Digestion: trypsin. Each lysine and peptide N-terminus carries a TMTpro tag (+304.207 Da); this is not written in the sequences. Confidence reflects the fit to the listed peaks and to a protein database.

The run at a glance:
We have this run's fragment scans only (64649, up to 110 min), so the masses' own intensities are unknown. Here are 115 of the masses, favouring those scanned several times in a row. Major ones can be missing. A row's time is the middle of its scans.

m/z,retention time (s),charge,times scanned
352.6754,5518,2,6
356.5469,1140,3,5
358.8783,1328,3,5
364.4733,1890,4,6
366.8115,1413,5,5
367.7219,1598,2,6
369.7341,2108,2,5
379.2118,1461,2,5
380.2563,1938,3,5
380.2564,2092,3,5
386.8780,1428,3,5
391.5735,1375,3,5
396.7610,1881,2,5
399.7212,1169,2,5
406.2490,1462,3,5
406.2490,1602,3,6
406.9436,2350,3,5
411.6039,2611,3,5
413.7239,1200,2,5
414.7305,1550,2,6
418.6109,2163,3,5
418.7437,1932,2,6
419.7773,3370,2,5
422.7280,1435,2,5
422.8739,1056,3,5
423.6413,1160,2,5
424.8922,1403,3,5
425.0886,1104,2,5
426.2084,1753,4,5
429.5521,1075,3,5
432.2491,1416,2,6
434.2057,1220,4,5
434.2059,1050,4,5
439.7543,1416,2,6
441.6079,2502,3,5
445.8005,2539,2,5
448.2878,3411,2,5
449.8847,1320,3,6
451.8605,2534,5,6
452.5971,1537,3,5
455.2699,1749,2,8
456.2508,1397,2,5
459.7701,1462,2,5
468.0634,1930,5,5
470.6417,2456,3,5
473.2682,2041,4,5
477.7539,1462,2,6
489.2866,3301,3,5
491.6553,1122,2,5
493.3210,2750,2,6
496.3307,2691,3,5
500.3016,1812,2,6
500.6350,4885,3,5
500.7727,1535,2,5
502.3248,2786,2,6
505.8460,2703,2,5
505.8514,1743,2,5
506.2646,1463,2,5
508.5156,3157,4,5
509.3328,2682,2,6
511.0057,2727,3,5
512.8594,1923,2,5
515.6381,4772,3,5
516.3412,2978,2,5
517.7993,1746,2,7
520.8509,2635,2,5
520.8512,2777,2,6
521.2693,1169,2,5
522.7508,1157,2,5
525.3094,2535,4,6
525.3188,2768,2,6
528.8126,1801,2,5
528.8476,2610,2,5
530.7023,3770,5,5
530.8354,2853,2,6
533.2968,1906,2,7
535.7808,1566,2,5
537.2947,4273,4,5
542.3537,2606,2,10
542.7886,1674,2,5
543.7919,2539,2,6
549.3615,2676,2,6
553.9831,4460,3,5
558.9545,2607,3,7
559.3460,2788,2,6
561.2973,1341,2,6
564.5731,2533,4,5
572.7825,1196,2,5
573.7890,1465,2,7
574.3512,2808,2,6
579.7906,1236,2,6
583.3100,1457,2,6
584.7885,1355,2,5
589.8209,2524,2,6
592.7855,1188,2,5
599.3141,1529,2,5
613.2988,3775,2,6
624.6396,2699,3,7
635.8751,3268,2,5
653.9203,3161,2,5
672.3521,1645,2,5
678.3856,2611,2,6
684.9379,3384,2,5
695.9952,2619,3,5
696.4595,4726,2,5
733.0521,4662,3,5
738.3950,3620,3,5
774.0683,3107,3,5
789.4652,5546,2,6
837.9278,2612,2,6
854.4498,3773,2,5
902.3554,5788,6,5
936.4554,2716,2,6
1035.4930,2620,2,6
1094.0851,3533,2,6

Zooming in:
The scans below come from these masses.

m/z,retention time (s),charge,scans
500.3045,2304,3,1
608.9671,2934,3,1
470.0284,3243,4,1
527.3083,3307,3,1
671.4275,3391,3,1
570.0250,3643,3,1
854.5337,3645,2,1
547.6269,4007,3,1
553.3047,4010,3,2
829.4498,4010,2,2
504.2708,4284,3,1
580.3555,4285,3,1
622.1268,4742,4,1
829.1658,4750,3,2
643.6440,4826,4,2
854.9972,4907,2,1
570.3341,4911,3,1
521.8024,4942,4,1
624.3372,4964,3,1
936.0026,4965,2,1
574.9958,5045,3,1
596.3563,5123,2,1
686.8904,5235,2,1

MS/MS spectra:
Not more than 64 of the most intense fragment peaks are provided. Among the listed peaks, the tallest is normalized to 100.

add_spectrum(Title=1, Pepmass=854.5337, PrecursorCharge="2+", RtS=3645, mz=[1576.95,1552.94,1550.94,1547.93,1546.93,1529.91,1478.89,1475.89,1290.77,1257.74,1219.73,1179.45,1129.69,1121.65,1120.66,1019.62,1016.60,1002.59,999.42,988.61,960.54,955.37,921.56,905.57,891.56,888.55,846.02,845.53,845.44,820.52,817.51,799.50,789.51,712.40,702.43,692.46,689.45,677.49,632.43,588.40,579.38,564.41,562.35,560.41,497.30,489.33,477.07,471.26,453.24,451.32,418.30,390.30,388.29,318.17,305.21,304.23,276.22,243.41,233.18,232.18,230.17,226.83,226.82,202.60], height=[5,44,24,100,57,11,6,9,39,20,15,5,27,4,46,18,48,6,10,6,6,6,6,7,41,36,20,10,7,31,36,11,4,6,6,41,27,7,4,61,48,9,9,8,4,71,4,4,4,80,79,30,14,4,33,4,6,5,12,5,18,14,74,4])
Fragment assignments:
* 451.32 = y(1)
* 579.38 = y(2)
* 692.46 = y(3)
* 820.52 = y(4)
* 891.56 = y(5)
* 1019.62 = y(6)
* 1120.66 = y(7)
* 1219.73 = y(8)
* 1290.77 = y(9)
* 418.30 = b(1)
* 489.33 = b(2)
* 588.40 = b(3)
* 689.45 = b(4)
* 817.51 = b(5)
* 888.55 = b(6)
* 1016.60 = b(7)
* 1129.69 = b(8)
* 1257.74 = b(9)
* 562.35 = y(2)-NH3
* 1002.59 = y(6)-NH3
* 799.50 = b(5)-H2O
* 390.30 = a(1)
* 560.41 = a(3)
* 789.51 = a(5)
* 988.61 = a(7)
* 845.53 = prec-H2O^2+
* 846.02 = prec-NH3^2+
* 305.21 = whole tag
Peptide call: IAVTQAQLQK, probability 0.99

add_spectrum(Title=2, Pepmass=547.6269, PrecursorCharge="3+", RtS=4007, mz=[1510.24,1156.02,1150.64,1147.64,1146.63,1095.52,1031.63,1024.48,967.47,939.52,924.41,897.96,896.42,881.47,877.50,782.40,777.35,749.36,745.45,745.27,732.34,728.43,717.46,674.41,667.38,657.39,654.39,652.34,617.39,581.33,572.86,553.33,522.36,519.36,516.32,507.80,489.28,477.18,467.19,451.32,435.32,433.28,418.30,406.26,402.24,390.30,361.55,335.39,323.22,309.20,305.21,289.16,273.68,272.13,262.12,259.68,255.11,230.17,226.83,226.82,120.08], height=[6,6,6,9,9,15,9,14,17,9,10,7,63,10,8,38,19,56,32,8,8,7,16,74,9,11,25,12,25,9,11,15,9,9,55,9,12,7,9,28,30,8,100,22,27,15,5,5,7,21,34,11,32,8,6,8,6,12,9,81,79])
Fragment assignments:
* 289.16 = y(2)
* 402.24 = y(3)
* 489.28 = y(4)
* 652.34 = y(5)
* 749.36 = y(6)
* 896.42 = y(7)
* 967.47 = y(8)
* 1024.48 = y(9)
* 1095.52 = y(10)
* 418.30 = b(1)
* 617.39 = b(3)
* 674.41 = b(4)
* 745.45 = b(5)
* 272.13 = y(2)-NH3
* 732.34 = y(6)-NH3
* 657.39 = b(4)-NH3
* 728.43 = b(5)-NH3
* 390.30 = a(1)
* 717.46 = a(5)
* 120.08 = F immonium
* 305.21 = whole tag
Peptide call: LQAGAFN[Ammonia-loss]YSLNR, probability 0.75; alternatively another sequence or form, probability 0.25

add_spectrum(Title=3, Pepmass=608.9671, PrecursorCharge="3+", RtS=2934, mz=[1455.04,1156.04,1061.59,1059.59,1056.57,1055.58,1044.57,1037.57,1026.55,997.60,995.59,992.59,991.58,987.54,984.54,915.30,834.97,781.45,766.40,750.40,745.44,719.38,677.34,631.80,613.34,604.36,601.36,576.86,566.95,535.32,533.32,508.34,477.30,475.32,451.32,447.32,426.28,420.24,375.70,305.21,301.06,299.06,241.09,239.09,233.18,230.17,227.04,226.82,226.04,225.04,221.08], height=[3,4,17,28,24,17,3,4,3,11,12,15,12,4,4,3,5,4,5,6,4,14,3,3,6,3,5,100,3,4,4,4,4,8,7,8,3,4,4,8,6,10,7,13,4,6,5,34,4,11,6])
Fragment assignments:
* 677.34 = y(5)
* 420.24 = b(1)
* 533.32 = b(2)
* 604.36 = b(3)
* 719.38 = b(4)
* 631.80 = b(8)^2+
* 613.34 = y(5)-CH4SO
* 750.40 = y(6)-CH4SO
* 305.21 = whole tag
Peptide call: DIADYEHNQLM[Oxidation]R, probability 0.90

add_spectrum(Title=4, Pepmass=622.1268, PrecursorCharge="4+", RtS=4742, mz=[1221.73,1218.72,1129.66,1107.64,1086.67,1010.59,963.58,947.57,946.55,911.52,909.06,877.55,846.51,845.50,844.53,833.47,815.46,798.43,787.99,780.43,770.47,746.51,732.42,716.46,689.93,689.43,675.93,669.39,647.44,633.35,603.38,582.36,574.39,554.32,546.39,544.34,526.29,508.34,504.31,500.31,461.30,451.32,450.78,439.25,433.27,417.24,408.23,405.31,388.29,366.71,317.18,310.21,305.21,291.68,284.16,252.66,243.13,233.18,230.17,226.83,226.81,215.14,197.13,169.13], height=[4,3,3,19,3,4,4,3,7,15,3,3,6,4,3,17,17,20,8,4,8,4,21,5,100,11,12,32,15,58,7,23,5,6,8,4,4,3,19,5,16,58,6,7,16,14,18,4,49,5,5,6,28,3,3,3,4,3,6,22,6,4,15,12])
Fragment assignments:
* 451.32 = y(1)
* 582.36 = y(2)
* 291.68 = y(2)^2+
* 669.39 = y(3)
* 798.43 = y(4)
* 911.52 = y(5)
* 1010.59 = y(6)
* 1107.64 = y(7)
* 554.32 = y(7)^2+
* 770.47 = y(8)^2+
* 877.55 = y(10)^2+
* 433.27 = b(1)
* 504.31 = b(2)
* 633.35 = b(3)
* 732.42 = b(4)
* 833.47 = b(5)
* 946.55 = b(6)
* 689.93 = b(7)^2+
* 787.99 = b(9)^2+
* 844.53 = b(10)^2+
* 909.06 = b(11)^2+
* 780.43 = y(4)-H2O
* 815.46 = b(5)-H2O
* 169.13 = internal-PV-CO
* 197.13 = internal-PV
* 215.14 = internal-TL
* 243.13 = internal-LE
* 310.21 = internal-PVL
* 439.25 = internal-PVLE
* 526.29 = internal-PVLES
* 546.39 = internal-LK
* 647.44 = internal-TLK
* 746.51 = internal-VTLK
* 305.21 = whole tag
Peptide call: QAEVTLKPVLESMK, probability 0.99

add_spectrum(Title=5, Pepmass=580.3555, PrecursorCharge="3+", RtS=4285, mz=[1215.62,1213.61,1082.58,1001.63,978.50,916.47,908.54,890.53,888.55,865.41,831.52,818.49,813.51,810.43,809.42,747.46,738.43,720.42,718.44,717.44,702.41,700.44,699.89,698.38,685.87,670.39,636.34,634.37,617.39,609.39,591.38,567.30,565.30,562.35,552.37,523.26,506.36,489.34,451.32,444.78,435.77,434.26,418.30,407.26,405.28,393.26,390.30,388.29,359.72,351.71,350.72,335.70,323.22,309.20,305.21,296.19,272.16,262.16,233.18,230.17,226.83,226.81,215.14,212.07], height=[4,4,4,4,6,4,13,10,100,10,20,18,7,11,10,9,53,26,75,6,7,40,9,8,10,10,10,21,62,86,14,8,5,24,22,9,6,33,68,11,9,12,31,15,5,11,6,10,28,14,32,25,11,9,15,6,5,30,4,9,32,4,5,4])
Fragment assignments:
* 451.32 = y(1)
* 552.37 = y(2)
* 609.39 = y(3)
* 738.43 = y(4)
* 908.54 = y(6)
* 418.30 = b(1)
* 489.34 = b(2)
* 617.39 = b(3)
* 718.44 = b(4)
* 831.52 = b(5)
* 888.55 = b(6)
* 1001.63 = b(7)
* 591.38 = y(3)-H2O
* 296.19 = y(3)-H2O^2+
* 720.42 = y(4)-H2O
* 890.53 = y(6)-H2O
* 700.44 = b(4)-H2O
* 813.51 = b(5)-H2O
* 390.30 = a(1)
* 215.14 = internal-TL
* 272.16 = internal-TLG
* 305.21 = whole tag
Peptide call: LAQTLGIEGTK, probability 0.99

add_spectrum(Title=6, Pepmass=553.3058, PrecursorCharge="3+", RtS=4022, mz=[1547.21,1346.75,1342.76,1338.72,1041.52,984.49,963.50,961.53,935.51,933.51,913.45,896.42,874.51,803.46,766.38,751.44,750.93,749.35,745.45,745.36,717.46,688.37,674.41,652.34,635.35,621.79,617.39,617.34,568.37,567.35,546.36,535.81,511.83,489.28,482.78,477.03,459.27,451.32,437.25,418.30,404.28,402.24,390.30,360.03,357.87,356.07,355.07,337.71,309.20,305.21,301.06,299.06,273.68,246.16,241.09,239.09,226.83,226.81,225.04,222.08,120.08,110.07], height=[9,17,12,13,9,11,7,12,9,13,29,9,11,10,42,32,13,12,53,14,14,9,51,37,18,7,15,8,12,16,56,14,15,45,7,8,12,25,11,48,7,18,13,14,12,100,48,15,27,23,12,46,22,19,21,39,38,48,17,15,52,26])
Fragment assignments:
* 402.24 = y(3)
* 489.28 = y(4)
* 652.34 = y(5)
* 766.38 = y(6)
* 913.45 = y(7)
* 984.49 = y(8)
* 1041.52 = y(9)
* 418.30 = b(1)
* 546.36 = b(2)
* 617.39 = b(3)
* 674.41 = b(4)
* 745.45 = b(5)
* 749.35 = y(6)-NH3
* 896.42 = y(7)-NH3
* 874.51 = b(6)-H2O
* 390.30 = a(1)
* 717.46 = a(5)
* 120.08 = F immonium
* 305.21 = whole tag
Peptide call: LQAGAFNYSLNR, probability 0.99

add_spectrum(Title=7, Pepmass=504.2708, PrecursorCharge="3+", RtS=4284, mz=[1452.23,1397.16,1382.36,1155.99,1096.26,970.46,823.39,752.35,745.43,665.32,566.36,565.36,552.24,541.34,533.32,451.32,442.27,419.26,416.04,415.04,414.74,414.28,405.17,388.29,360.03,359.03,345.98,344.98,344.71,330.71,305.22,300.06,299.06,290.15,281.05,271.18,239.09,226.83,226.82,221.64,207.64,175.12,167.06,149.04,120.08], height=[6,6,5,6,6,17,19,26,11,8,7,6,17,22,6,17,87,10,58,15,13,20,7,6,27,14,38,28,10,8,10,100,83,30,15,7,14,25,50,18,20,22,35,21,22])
Fragment assignments:
* 175.12 = y(1)
* 290.15 = y(2)
* 405.17 = y(3)
* 552.24 = y(4)
* 665.32 = y(5)
* 752.35 = y(6)
* 823.39 = y(7)
* 970.46 = y(8)
* 442.27 = b(1)
* 221.64 = b(1)^2+
* 541.34 = b(2)
* 271.18 = b(2)^2+
* 344.71 = b(3)^2+
* 414.74 = b(5)-H2O^2+
* 414.28 = a(1)
* 120.08 = F immonium
* 305.22 = whole tag
Peptide call: HVFASLFN[Deamidated]DR, probability 0.99

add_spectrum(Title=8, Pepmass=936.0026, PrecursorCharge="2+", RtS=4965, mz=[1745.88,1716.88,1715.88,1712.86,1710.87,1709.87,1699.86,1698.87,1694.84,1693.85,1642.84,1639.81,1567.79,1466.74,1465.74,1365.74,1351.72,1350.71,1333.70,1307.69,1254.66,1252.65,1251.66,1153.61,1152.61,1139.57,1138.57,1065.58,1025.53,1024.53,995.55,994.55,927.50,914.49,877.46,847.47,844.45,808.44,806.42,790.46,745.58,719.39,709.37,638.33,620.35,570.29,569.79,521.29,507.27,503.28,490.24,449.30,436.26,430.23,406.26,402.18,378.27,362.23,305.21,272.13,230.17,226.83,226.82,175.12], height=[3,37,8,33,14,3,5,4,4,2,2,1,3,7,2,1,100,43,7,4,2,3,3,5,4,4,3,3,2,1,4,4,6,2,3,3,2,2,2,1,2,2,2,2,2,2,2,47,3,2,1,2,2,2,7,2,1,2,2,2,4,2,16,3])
Fragment assignments:
* 175.12 = y(1)
* 507.27 = y(4)
* 620.35 = y(5)
* 790.46 = y(7)
* 847.47 = y(8)
* 994.55 = y(9)
* 1065.58 = y(10)
* 1152.61 = y(11)
* 1350.71 = y(13)
* 1465.74 = y(14)
* 406.26 = b(1)
* 521.29 = b(2)
* 719.39 = b(4)
* 806.42 = b(5)
* 877.46 = b(6)
* 1024.53 = b(7)
* 1138.57 = b(9)
* 1251.66 = b(10)
* 272.13 = y(2)-NH3
* 490.24 = y(4)-NH3
* 503.28 = b(2)-H2O
* 378.27 = a(1)
* 305.21 = whole tag
* 995.55 = y(9) M+1
* 1139.57 = b(9) M+1
* 1153.61 = y(11) M+1
* 1252.65 = b(10) M+1
Peptide call: TDPTSAFGGIIAFNR, probability 0.99

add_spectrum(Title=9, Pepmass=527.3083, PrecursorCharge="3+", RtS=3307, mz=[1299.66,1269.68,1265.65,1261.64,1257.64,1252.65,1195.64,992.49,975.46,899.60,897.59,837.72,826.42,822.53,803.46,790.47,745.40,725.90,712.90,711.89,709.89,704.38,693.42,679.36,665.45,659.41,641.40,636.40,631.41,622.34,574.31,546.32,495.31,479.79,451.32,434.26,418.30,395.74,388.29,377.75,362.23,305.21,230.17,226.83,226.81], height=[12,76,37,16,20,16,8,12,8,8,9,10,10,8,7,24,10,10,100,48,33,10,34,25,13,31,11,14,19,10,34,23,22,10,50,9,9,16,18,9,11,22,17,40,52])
Fragment assignments:
* 451.32 = y(1)
* 636.40 = y(3)
* 693.42 = y(4)
* 790.47 = y(5)
* 395.74 = y(5)^2+
* 362.23 = b(1)
* 546.32 = b(3)
* 659.41 = b(4)
* 641.40 = b(4)-H2O
* 631.41 = a(4)
* 305.21 = whole tag
Peptide call: GPSIMPGGQK, probability 0.99

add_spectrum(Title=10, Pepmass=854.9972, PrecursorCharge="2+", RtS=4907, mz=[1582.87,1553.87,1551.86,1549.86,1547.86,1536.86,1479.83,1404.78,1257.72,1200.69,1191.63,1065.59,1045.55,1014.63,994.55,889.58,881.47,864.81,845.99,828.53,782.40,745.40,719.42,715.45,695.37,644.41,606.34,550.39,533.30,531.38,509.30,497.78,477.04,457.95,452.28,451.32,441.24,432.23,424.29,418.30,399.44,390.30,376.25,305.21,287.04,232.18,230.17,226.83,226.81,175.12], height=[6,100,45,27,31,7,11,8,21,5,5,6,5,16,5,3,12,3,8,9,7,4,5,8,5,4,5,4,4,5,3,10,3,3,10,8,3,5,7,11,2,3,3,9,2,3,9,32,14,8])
Fragment assignments:
* 175.12 = y(1)
* 644.41 = y(6)
* 715.45 = y(7)
* 828.53 = y(8)
* 1014.63 = y(10)
* 1200.69 = y(12)
* 1257.72 = y(13)
* 452.28 = b(1)
* 509.30 = b(2)
* 695.37 = b(4)
* 782.40 = b(5)
* 881.47 = b(6)
* 994.55 = b(7)
* 1065.59 = b(8)
* 1191.63 = b(10)-H2O
* 424.29 = a(1)
* 845.99 = prec-H2O^2+
* 305.21 = whole tag
Peptide call: FGGESVLAGSIIVR, probability 0.99

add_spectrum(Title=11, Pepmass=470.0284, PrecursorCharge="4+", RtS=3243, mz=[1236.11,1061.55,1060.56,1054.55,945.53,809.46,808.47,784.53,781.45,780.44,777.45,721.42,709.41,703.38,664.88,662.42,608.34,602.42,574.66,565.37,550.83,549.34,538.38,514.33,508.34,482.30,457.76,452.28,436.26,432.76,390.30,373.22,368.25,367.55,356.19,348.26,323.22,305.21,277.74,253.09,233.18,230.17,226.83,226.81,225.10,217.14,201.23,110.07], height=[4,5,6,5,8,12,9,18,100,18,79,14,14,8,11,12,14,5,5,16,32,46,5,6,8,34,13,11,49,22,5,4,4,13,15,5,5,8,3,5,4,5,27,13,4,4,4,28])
Fragment assignments:
* 368.25 = y(4)^2+
* 432.76 = y(5)^2+
* 482.30 = y(6)^2+
* 550.83 = y(7)^2+
* 367.55 = y(7)^3+
* 608.34 = y(8)^2+
* 664.88 = y(9)^2+
* 721.42 = y(10)^2+
* 436.26 = b(1)
* 549.34 = b(2)
* 662.42 = b(3)
* 777.45 = b(4)
* 457.76 = b(5)^2+
* 225.10 = internal-DH-CO
* 253.09 = internal-DH
* 110.07 = H immonium
* 305.21 = whole tag
Peptide call: MLIDHVEKGAR, probability 0.99

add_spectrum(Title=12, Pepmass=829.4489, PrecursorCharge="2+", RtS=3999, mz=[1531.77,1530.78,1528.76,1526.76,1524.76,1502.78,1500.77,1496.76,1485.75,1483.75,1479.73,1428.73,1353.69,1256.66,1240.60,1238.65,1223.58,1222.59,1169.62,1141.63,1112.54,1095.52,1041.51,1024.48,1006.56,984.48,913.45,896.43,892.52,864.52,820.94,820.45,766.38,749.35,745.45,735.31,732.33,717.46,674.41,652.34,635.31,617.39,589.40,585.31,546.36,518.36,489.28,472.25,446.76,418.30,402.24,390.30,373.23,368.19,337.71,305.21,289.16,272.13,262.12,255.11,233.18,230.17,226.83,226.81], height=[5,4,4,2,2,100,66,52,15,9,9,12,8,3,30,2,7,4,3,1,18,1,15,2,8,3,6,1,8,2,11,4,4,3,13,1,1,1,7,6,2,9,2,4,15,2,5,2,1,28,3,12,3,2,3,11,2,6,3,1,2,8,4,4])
Same neutral mass as scan 6, in a different charge state and at about the same time. Recurring here: scan 6's b(5), y(3), y(4), y(5), y(6), y(7), y(8) and y(9).
Fragment assignments:
* 289.16 = y(2)
* 402.24 = y(3)
* 489.28 = y(4)
* 652.34 = y(5)
* 766.38 = y(6)
* 913.45 = y(7)
* 984.48 = y(8)
* 1041.51 = y(9)
* 1112.54 = y(10)
* 1240.60 = y(11)
* 418.30 = b(1)
* 546.36 = b(2)
* 617.39 = b(3)
* 674.41 = b(4)
* 745.45 = b(5)
* 892.52 = b(6)
* 1006.56 = b(7)
* 1169.62 = b(8)
* 1256.66 = b(9)
* 272.13 = y(2)-NH3
* 472.25 = y(4)-NH3
* 635.31 = y(5)-NH3
* 749.35 = y(6)-NH3
* 896.43 = y(7)-NH3
* 1024.48 = y(9)-NH3
* 1095.52 = y(10)-NH3
* 1222.59 = y(11)-H2O
* 1223.58 = y(11)-NH3
* 1238.65 = b(9)-H2O
* 390.30 = a(1)
* 518.36 = a(2)
* 589.40 = a(3)
* 717.46 = a(5)
* 864.52 = a(6)
* 1141.63 = a(8)
* 820.45 = prec-H2O^2+
* 820.94 = prec-NH3^2+
* 262.12 = internal-FN
* 305.21 = whole tag
Peptide call: LQAGAFNYSLNR, probability 0.99

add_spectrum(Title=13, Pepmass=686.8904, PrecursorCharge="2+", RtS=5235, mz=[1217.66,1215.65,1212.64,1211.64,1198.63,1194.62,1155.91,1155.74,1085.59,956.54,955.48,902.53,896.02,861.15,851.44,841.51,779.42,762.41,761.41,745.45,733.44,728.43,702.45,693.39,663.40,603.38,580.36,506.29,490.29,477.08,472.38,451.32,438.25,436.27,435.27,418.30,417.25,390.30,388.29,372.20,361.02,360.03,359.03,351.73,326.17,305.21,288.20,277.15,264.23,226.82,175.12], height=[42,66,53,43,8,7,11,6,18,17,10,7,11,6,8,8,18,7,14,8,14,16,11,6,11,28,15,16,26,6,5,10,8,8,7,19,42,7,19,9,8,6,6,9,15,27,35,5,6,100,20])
Fragment assignments:
* 175.12 = y(1)
* 288.20 = y(2)
* 417.25 = y(3)
* 955.48 = y(7)
* 418.30 = b(1)
* 728.43 = b(3)
* 841.51 = b(4)
* 956.54 = b(5)
* 1085.59 = b(6)
* 390.30 = a(1)
* 305.21 = whole tag
Peptide call: LYFLDELR, probability 0.98

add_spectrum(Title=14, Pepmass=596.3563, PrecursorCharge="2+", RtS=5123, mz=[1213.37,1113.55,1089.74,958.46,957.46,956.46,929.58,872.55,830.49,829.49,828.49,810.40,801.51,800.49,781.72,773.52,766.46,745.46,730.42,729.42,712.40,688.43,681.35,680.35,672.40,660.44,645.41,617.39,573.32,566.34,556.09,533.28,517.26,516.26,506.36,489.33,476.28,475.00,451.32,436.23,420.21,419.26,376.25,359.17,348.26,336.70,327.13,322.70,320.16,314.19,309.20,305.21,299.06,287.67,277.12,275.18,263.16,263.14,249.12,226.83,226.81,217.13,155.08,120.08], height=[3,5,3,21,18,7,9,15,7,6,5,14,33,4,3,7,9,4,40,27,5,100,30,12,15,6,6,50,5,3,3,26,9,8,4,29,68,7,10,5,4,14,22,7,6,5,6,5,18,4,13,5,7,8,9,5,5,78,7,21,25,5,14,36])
Fragment assignments:
* 263.14 = y(2)
* 320.16 = y(3)
* 376.25 = b(1)
* 489.33 = b(2)
* 617.39 = b(3)
* 688.43 = b(4)
* 801.51 = b(5)
* 872.55 = b(6)
* 929.58 = b(7)
* 348.26 = a(1)
* 660.44 = a(4)
* 773.52 = a(5)
* 155.08 = internal-GP
* 120.08 = F immonium
* 305.21 = whole tag
Peptide call: ALQAIAGPF, probability 0.99

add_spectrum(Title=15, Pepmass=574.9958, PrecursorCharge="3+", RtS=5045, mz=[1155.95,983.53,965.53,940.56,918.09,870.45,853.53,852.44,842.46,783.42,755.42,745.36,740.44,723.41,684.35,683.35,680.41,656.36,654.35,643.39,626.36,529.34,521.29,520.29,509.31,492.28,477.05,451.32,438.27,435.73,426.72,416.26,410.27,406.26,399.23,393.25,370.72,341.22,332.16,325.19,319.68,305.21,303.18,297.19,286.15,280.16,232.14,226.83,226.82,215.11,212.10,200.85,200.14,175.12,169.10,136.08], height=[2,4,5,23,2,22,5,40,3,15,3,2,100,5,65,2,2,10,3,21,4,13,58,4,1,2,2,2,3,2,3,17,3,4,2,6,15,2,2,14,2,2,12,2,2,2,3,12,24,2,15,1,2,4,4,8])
Fragment assignments:
* 175.12 = y(1)
* 232.14 = y(2)
* 303.18 = y(3)
* 416.26 = y(4)
* 529.34 = y(5)
* 643.39 = y(6)
* 740.44 = y(7)
* 370.72 = y(7)^2+
* 853.53 = y(8)
* 940.56 = y(9)
* 406.26 = b(1)
* 521.29 = b(2)
* 684.35 = b(3)
* 783.42 = b(4)
* 870.45 = b(5)
* 983.53 = b(6)
* 215.11 = y(2)-NH3
* 286.15 = y(3)-NH3
* 399.23 = y(4)-NH3
* 626.36 = y(6)-NH3
* 723.41 = y(7)-NH3
* 852.44 = b(5)-H2O
* 965.53 = b(6)-H2O
* 656.36 = a(3)
* 755.42 = a(4)
* 842.46 = a(5)
* 212.10 = internal-PN
* 325.19 = internal-LPN
* 341.22 = internal-NLL
* 438.27 = internal-LPNL
* 509.31 = internal-PNLLA
* 136.08 = Y immonium
* 305.21 = whole tag
Peptide call: TDYVSLPNLLAGR, probability 0.99

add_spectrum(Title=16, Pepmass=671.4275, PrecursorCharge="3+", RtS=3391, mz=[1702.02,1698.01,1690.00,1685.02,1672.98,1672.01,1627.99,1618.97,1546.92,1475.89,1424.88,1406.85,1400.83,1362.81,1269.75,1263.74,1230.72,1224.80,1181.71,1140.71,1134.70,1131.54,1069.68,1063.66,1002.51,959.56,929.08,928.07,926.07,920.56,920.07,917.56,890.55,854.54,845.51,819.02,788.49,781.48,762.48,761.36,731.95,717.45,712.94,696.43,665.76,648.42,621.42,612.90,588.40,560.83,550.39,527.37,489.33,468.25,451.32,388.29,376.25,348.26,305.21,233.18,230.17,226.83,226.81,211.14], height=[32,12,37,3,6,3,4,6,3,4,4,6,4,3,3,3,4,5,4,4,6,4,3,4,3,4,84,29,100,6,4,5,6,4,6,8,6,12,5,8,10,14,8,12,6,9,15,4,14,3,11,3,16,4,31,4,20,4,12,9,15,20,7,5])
Fragment assignments:
* 451.32 = y(1)
* 550.39 = y(2)
* 621.42 = y(3)
* 527.37 = y(4)^2+
* 1224.80 = y(6)
* 612.90 = y(6)^2+
* 648.42 = y(7)^2+
* 1424.88 = y(8)
* 712.94 = y(8)^2+
* 762.48 = y(9)^2+
* 819.02 = y(10)^2+
* 376.25 = b(1)
* 489.33 = b(2)
* 588.40 = b(3)
* 717.45 = b(4)
* 788.49 = b(5)
* 845.51 = b(6)
* 959.56 = b(7)
* 696.43 = b(8)^2+
* 731.95 = b(9)^2+
* 781.48 = b(10)^2+
* 1406.85 = y(8)-H2O
* 348.26 = a(1)
* 665.76 = prec-NH3^3+
* 305.21 = whole tag
Peptide call: ALVEAGNKAVK, probability 0.99

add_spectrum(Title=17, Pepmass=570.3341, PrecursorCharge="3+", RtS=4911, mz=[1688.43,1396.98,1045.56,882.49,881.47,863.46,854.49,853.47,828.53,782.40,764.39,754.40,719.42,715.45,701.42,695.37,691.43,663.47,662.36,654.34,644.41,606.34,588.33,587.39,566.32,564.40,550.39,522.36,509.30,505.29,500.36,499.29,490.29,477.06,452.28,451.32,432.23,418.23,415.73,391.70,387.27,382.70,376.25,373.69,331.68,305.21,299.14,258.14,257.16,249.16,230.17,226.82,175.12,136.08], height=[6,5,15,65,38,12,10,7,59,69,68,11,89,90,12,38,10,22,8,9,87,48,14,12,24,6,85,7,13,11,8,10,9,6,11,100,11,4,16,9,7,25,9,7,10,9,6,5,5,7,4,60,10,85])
Same neutral mass as scan 10, at another charge and at about the same time. Shared peaks include scan 10's b(2), b(4), b(5), b(6), y(1), y(6), y(7) and y(8).
Fragment assignments:
* 175.12 = y(1)
* 387.27 = y(3)
* 500.36 = y(4)
* 587.39 = y(5)
* 644.41 = y(6)
* 715.45 = y(7)
* 828.53 = y(8)
* 452.28 = b(1)
* 509.30 = b(2)
* 566.32 = b(3)
* 695.37 = b(4)
* 782.40 = b(5)
* 881.47 = b(6)
* 257.16 = y(2)-NH3
* 764.39 = b(5)-H2O
* 863.46 = b(6)-H2O
* 754.40 = a(5)
* 853.47 = a(6)
* 258.14 = internal-GSI
* 305.21 = whole tag
Peptide call: FGGESVLAGSIIVR, probability 0.99

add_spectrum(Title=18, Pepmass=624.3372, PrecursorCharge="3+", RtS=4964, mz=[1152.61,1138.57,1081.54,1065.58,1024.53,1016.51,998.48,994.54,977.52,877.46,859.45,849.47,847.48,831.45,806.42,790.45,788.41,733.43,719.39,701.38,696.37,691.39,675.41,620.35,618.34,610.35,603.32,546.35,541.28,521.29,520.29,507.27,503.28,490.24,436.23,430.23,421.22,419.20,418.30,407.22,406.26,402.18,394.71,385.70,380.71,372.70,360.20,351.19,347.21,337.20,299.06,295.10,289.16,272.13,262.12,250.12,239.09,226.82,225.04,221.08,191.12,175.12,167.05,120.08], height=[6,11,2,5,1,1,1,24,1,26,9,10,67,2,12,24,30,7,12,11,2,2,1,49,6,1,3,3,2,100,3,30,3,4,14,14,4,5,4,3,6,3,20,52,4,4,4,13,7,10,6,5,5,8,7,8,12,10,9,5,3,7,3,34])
Same neutral mass as scan 8, at another charge and at about the same time. Shared peaks include scan 8's y(1), y(4), y(5), y(7), y(8), y(9), y(10) and y(11).
Fragment assignments:
* 175.12 = y(1)
* 289.16 = y(2)
* 436.23 = y(3)
* 507.27 = y(4)
* 620.35 = y(5)
* 733.43 = y(6)
* 790.45 = y(7)
* 847.48 = y(8)
* 994.54 = y(9)
* 1065.58 = y(10)
* 1152.61 = y(11)
* 406.26 = b(1)
* 521.29 = b(2)
* 618.34 = b(3)
* 719.39 = b(4)
* 806.42 = b(5)
* 877.46 = b(6)
* 1024.53 = b(7)
* 1081.54 = b(8)
* 1138.57 = b(9)
* 272.13 = y(2)-NH3
* 419.20 = y(3)-NH3
* 490.24 = y(4)-NH3
* 603.32 = y(5)-NH3
* 977.52 = y(9)-NH3
* 503.28 = b(2)-H2O
* 701.38 = b(4)-H2O
* 788.41 = b(5)-H2O
* 859.45 = b(6)-H2O
* 691.39 = a(4)
* 262.12 = internal-FN
* 120.08 = F immonium
Peptide call: TDPTSAFGGIIAFNR, probability 0.99

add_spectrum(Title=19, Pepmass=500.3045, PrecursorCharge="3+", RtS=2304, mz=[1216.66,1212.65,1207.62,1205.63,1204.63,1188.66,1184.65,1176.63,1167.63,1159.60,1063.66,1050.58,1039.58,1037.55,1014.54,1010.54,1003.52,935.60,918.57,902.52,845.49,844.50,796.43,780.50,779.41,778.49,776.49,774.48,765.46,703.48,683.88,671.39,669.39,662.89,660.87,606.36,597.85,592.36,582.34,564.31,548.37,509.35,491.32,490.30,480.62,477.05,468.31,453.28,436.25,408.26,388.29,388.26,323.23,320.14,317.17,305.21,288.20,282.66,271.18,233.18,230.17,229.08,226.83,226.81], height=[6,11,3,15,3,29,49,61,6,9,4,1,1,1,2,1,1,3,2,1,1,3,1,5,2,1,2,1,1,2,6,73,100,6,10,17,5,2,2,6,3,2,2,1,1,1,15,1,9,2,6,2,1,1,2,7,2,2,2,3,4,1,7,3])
Fragment assignments:
* 288.20 = y(2)
* 935.60 = y(5)
* 1063.66 = y(6)
* 436.25 = b(1)
* 564.31 = b(2)
* 779.41 = b(4)
* 606.36 = b(5)^2+
* 271.18 = y(2)-NH3
* 703.48 = y(3)-NH3
* 918.57 = y(5)-NH3
* 597.85 = b(5)-NH3^2+
* 408.26 = a(1)
* 305.21 = whole tag
Peptide call: MQSQKIR, probability 0.90

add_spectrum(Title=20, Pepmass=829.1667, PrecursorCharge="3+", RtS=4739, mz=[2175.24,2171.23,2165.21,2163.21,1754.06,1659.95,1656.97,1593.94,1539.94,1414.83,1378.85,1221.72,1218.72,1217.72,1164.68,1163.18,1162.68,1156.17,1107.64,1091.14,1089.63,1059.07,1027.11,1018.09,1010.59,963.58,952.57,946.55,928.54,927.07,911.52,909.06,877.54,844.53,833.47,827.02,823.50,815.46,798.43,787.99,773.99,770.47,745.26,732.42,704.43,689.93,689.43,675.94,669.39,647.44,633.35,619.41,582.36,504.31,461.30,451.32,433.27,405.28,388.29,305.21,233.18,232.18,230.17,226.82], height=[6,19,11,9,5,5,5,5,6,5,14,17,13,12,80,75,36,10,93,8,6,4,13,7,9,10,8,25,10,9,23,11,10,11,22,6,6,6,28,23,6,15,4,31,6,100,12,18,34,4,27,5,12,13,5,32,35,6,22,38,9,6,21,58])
Same neutral mass as scan 4, in a different charge state and at about the same time. The peaks in common include scan 4's y(2), y(3), y(4), y(5), y(6), y(7), y(8)^2+ and y(10)^2+.
Fragment assignments:
* 451.32 = y(1)
* 582.36 = y(2)
* 669.39 = y(3)
* 798.43 = y(4)
* 911.52 = y(5)
* 1010.59 = y(6)
* 1107.64 = y(7)
* 1539.94 = y(8)
* 770.47 = y(8)^2+
* 827.02 = y(9)^2+
* 1754.06 = y(10)
* 877.54 = y(10)^2+
* 927.07 = y(11)^2+
* 1027.11 = y(13)^2+
* 433.27 = b(1)
* 504.31 = b(2)
* 633.35 = b(3)
* 732.42 = b(4)
* 833.47 = b(5)
* 946.55 = b(6)
* 1378.85 = b(7)
* 689.93 = b(7)^2+
* 787.99 = b(9)^2+
* 844.53 = b(10)^2+
* 909.06 = b(11)^2+
* 952.57 = b(12)^2+
* 1018.09 = b(13)^2+
* 1089.63 = y(7)-H2O
* 815.46 = b(5)-H2O
* 928.54 = b(6)-H2O
* 405.28 = a(1)
* 704.43 = a(4)
* 823.50 = prec-NH3^3+
* 647.44 = internal-TLK
* 305.21 = whole tag
Peptide call: QAEVTLKPVLESMK, probability 0.99

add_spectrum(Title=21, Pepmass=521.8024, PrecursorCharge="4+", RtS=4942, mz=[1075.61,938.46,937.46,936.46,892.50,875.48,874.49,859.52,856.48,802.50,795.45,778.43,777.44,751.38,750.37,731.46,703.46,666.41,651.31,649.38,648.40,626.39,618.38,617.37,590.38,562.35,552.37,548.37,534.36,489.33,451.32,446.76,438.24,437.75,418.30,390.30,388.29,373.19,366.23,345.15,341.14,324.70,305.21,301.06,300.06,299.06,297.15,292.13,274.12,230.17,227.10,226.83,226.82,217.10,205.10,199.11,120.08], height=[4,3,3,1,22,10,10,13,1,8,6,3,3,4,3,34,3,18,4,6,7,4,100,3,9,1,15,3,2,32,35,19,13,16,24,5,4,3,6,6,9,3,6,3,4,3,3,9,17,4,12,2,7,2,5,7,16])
Fragment assignments:
* 451.32 = y(1)
* 552.37 = y(2)
* 666.41 = y(3)
* 795.45 = y(4)
* 892.50 = y(5)
* 446.76 = y(5)^2+
* 418.30 = b(1)
* 489.33 = b(2)
* 618.38 = b(3)
* 731.46 = b(4)
* 802.50 = b(5)
* 859.52 = b(6)
* 534.36 = y(2)-H2O
* 648.40 = y(3)-H2O
* 649.38 = y(3)-NH3
* 324.70 = y(3)-H2O^2+
* 777.44 = y(4)-H2O
* 778.43 = y(4)-NH3
* 874.49 = y(5)-H2O
* 875.48 = y(5)-NH3
* 437.75 = y(5)-H2O^2+
* 438.24 = y(5)-NH3^2+
* 1075.61 = b(8)-H2O
* 390.30 = a(1)
* 590.38 = a(3)
* 703.46 = a(4)
* 199.11 = internal-PE-CO
* 205.10 = internal-GF
* 227.10 = internal-PE
* 274.12 = internal-GFS-H2O
* 292.13 = internal-GFS
* 341.14 = internal-PEN
* 120.08 = F immonium
* 305.21 = whole tag
Peptide call: IAELAGFSVPENTK, probability 0.99
Likely interfering peptide: LAHWVEEFAR/3 at m/z 521.29, with b(3) 626.39, y(5) 651.31, y(6) 750.37, y(7) 936.46

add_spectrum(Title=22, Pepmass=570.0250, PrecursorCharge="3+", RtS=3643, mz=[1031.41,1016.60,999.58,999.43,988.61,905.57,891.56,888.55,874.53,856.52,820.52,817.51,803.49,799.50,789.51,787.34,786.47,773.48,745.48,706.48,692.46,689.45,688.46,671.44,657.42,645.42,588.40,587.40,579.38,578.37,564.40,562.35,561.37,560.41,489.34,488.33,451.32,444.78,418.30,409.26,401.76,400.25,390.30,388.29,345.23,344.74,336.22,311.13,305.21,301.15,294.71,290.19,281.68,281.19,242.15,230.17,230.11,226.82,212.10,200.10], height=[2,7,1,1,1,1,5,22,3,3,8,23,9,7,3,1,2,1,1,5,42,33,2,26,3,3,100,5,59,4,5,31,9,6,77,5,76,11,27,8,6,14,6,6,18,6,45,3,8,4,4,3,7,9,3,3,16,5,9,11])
The same neutral mass as scan 1, in a different charge state and at about the same time. Recurring here: scan 1's b(5), b(6), b(7), y(1), y(2), y(3), y(4) and y(5).
Fragment assignments:
* 451.32 = y(1)
* 579.38 = y(2)
* 290.19 = y(2)^2+
* 692.46 = y(3)
* 820.52 = y(4)
* 891.56 = y(5)
* 418.30 = b(1)
* 489.34 = b(2)
* 588.40 = b(3)
* 689.45 = b(4)
* 817.51 = b(5)
* 888.55 = b(6)
* 1016.60 = b(7)
* 561.37 = y(2)-H2O
* 562.35 = y(2)-NH3
* 281.68 = y(2)-NH3^2+
* 803.49 = y(4)-NH3
* 874.53 = y(5)-NH3
* 671.44 = b(4)-H2O
* 799.50 = b(5)-H2O
* 999.58 = b(7)-NH3
* 390.30 = a(1)
* 560.41 = a(3)
* 789.51 = a(5)
* 988.61 = a(7)
* 200.10 = internal-QA
* 212.10 = internal-TQ-H2O
* 230.11 = internal-TQ
* 242.15 = internal-QL
* 301.15 = internal-TQA
* 305.21 = whole tag
Peptide call: IAVTQAQLQK, probability 0.99

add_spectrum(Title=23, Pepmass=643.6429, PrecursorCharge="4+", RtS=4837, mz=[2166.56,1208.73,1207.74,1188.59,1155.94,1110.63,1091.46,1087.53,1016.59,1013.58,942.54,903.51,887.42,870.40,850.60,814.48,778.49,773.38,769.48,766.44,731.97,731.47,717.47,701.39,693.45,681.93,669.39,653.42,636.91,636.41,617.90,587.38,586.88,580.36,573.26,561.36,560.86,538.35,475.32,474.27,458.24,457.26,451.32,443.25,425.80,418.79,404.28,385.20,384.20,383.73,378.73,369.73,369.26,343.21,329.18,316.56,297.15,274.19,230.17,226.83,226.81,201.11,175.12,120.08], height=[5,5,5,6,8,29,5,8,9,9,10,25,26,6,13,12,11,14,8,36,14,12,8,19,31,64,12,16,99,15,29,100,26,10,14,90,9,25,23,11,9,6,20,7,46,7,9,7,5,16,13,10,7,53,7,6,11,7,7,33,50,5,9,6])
Fragment assignments:
* 175.12 = y(1)
* 274.19 = y(2)
* 474.27 = y(4)
* 701.39 = y(6)
* 814.48 = y(7)
* 942.54 = y(8)
* 1013.58 = y(9)
* 1110.63 = y(10)
* 369.26 = b(1)^2+
* 418.79 = b(2)^2+
* 561.36 = b(5)^2+
* 617.90 = b(6)^2+
* 653.42 = b(7)^2+
* 681.93 = b(8)^2+
* 731.47 = b(9)^2+
* 297.15 = internal-PAQ
* 731.97 = b(9)^2+ M+1
Peptide call: KVVADIAGVPAQINIAEVR, probability 0.99
Likely interfering peptide: VAPTTELFPMSK/3 at m/z 643.70, with y(1) 451.32, b(2) 475.32, y(2) 538.35, y(3) 669.39, y(4) 766.44, b(6) 903.51, b(7) 1016.59

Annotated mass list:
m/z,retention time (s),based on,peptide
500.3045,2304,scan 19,MQSQKIR
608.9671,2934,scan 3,DIADYEHNQLM[Oxidation]R
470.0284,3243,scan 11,MLIDHVEKGAR
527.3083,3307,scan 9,GPSIMPGGQK
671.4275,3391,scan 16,ALVEAGNKAVK
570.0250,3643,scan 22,IAVTQAQLQK
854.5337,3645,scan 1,IAVTQAQLQK
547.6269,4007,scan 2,LQAGAFN[Ammonia-loss]YSLNR (uncertain)
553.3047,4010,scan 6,LQAGAFNYSLNR
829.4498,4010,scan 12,LQAGAFNYSLNR
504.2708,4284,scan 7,HVFASLFN[Deamidated]DR
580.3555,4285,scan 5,LAQTLGIEGTK
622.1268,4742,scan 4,QAEVTLKPVLESMK
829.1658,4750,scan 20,QAEVTLKPVLESMK
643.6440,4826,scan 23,KVVADIAGVPAQINIAEVR
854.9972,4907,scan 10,FGGESVLAGSIIVR
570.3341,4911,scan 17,FGGESVLAGSIIVR
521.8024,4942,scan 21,IAELAGFSVPENTK
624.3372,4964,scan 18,TDPTSAFGGIIAFNR
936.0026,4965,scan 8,TDPTSAFGGIIAFNR
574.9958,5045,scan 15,TDYVSLPNLLAGR
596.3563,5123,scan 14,ALQAIAGPF
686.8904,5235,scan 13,LYFLDELR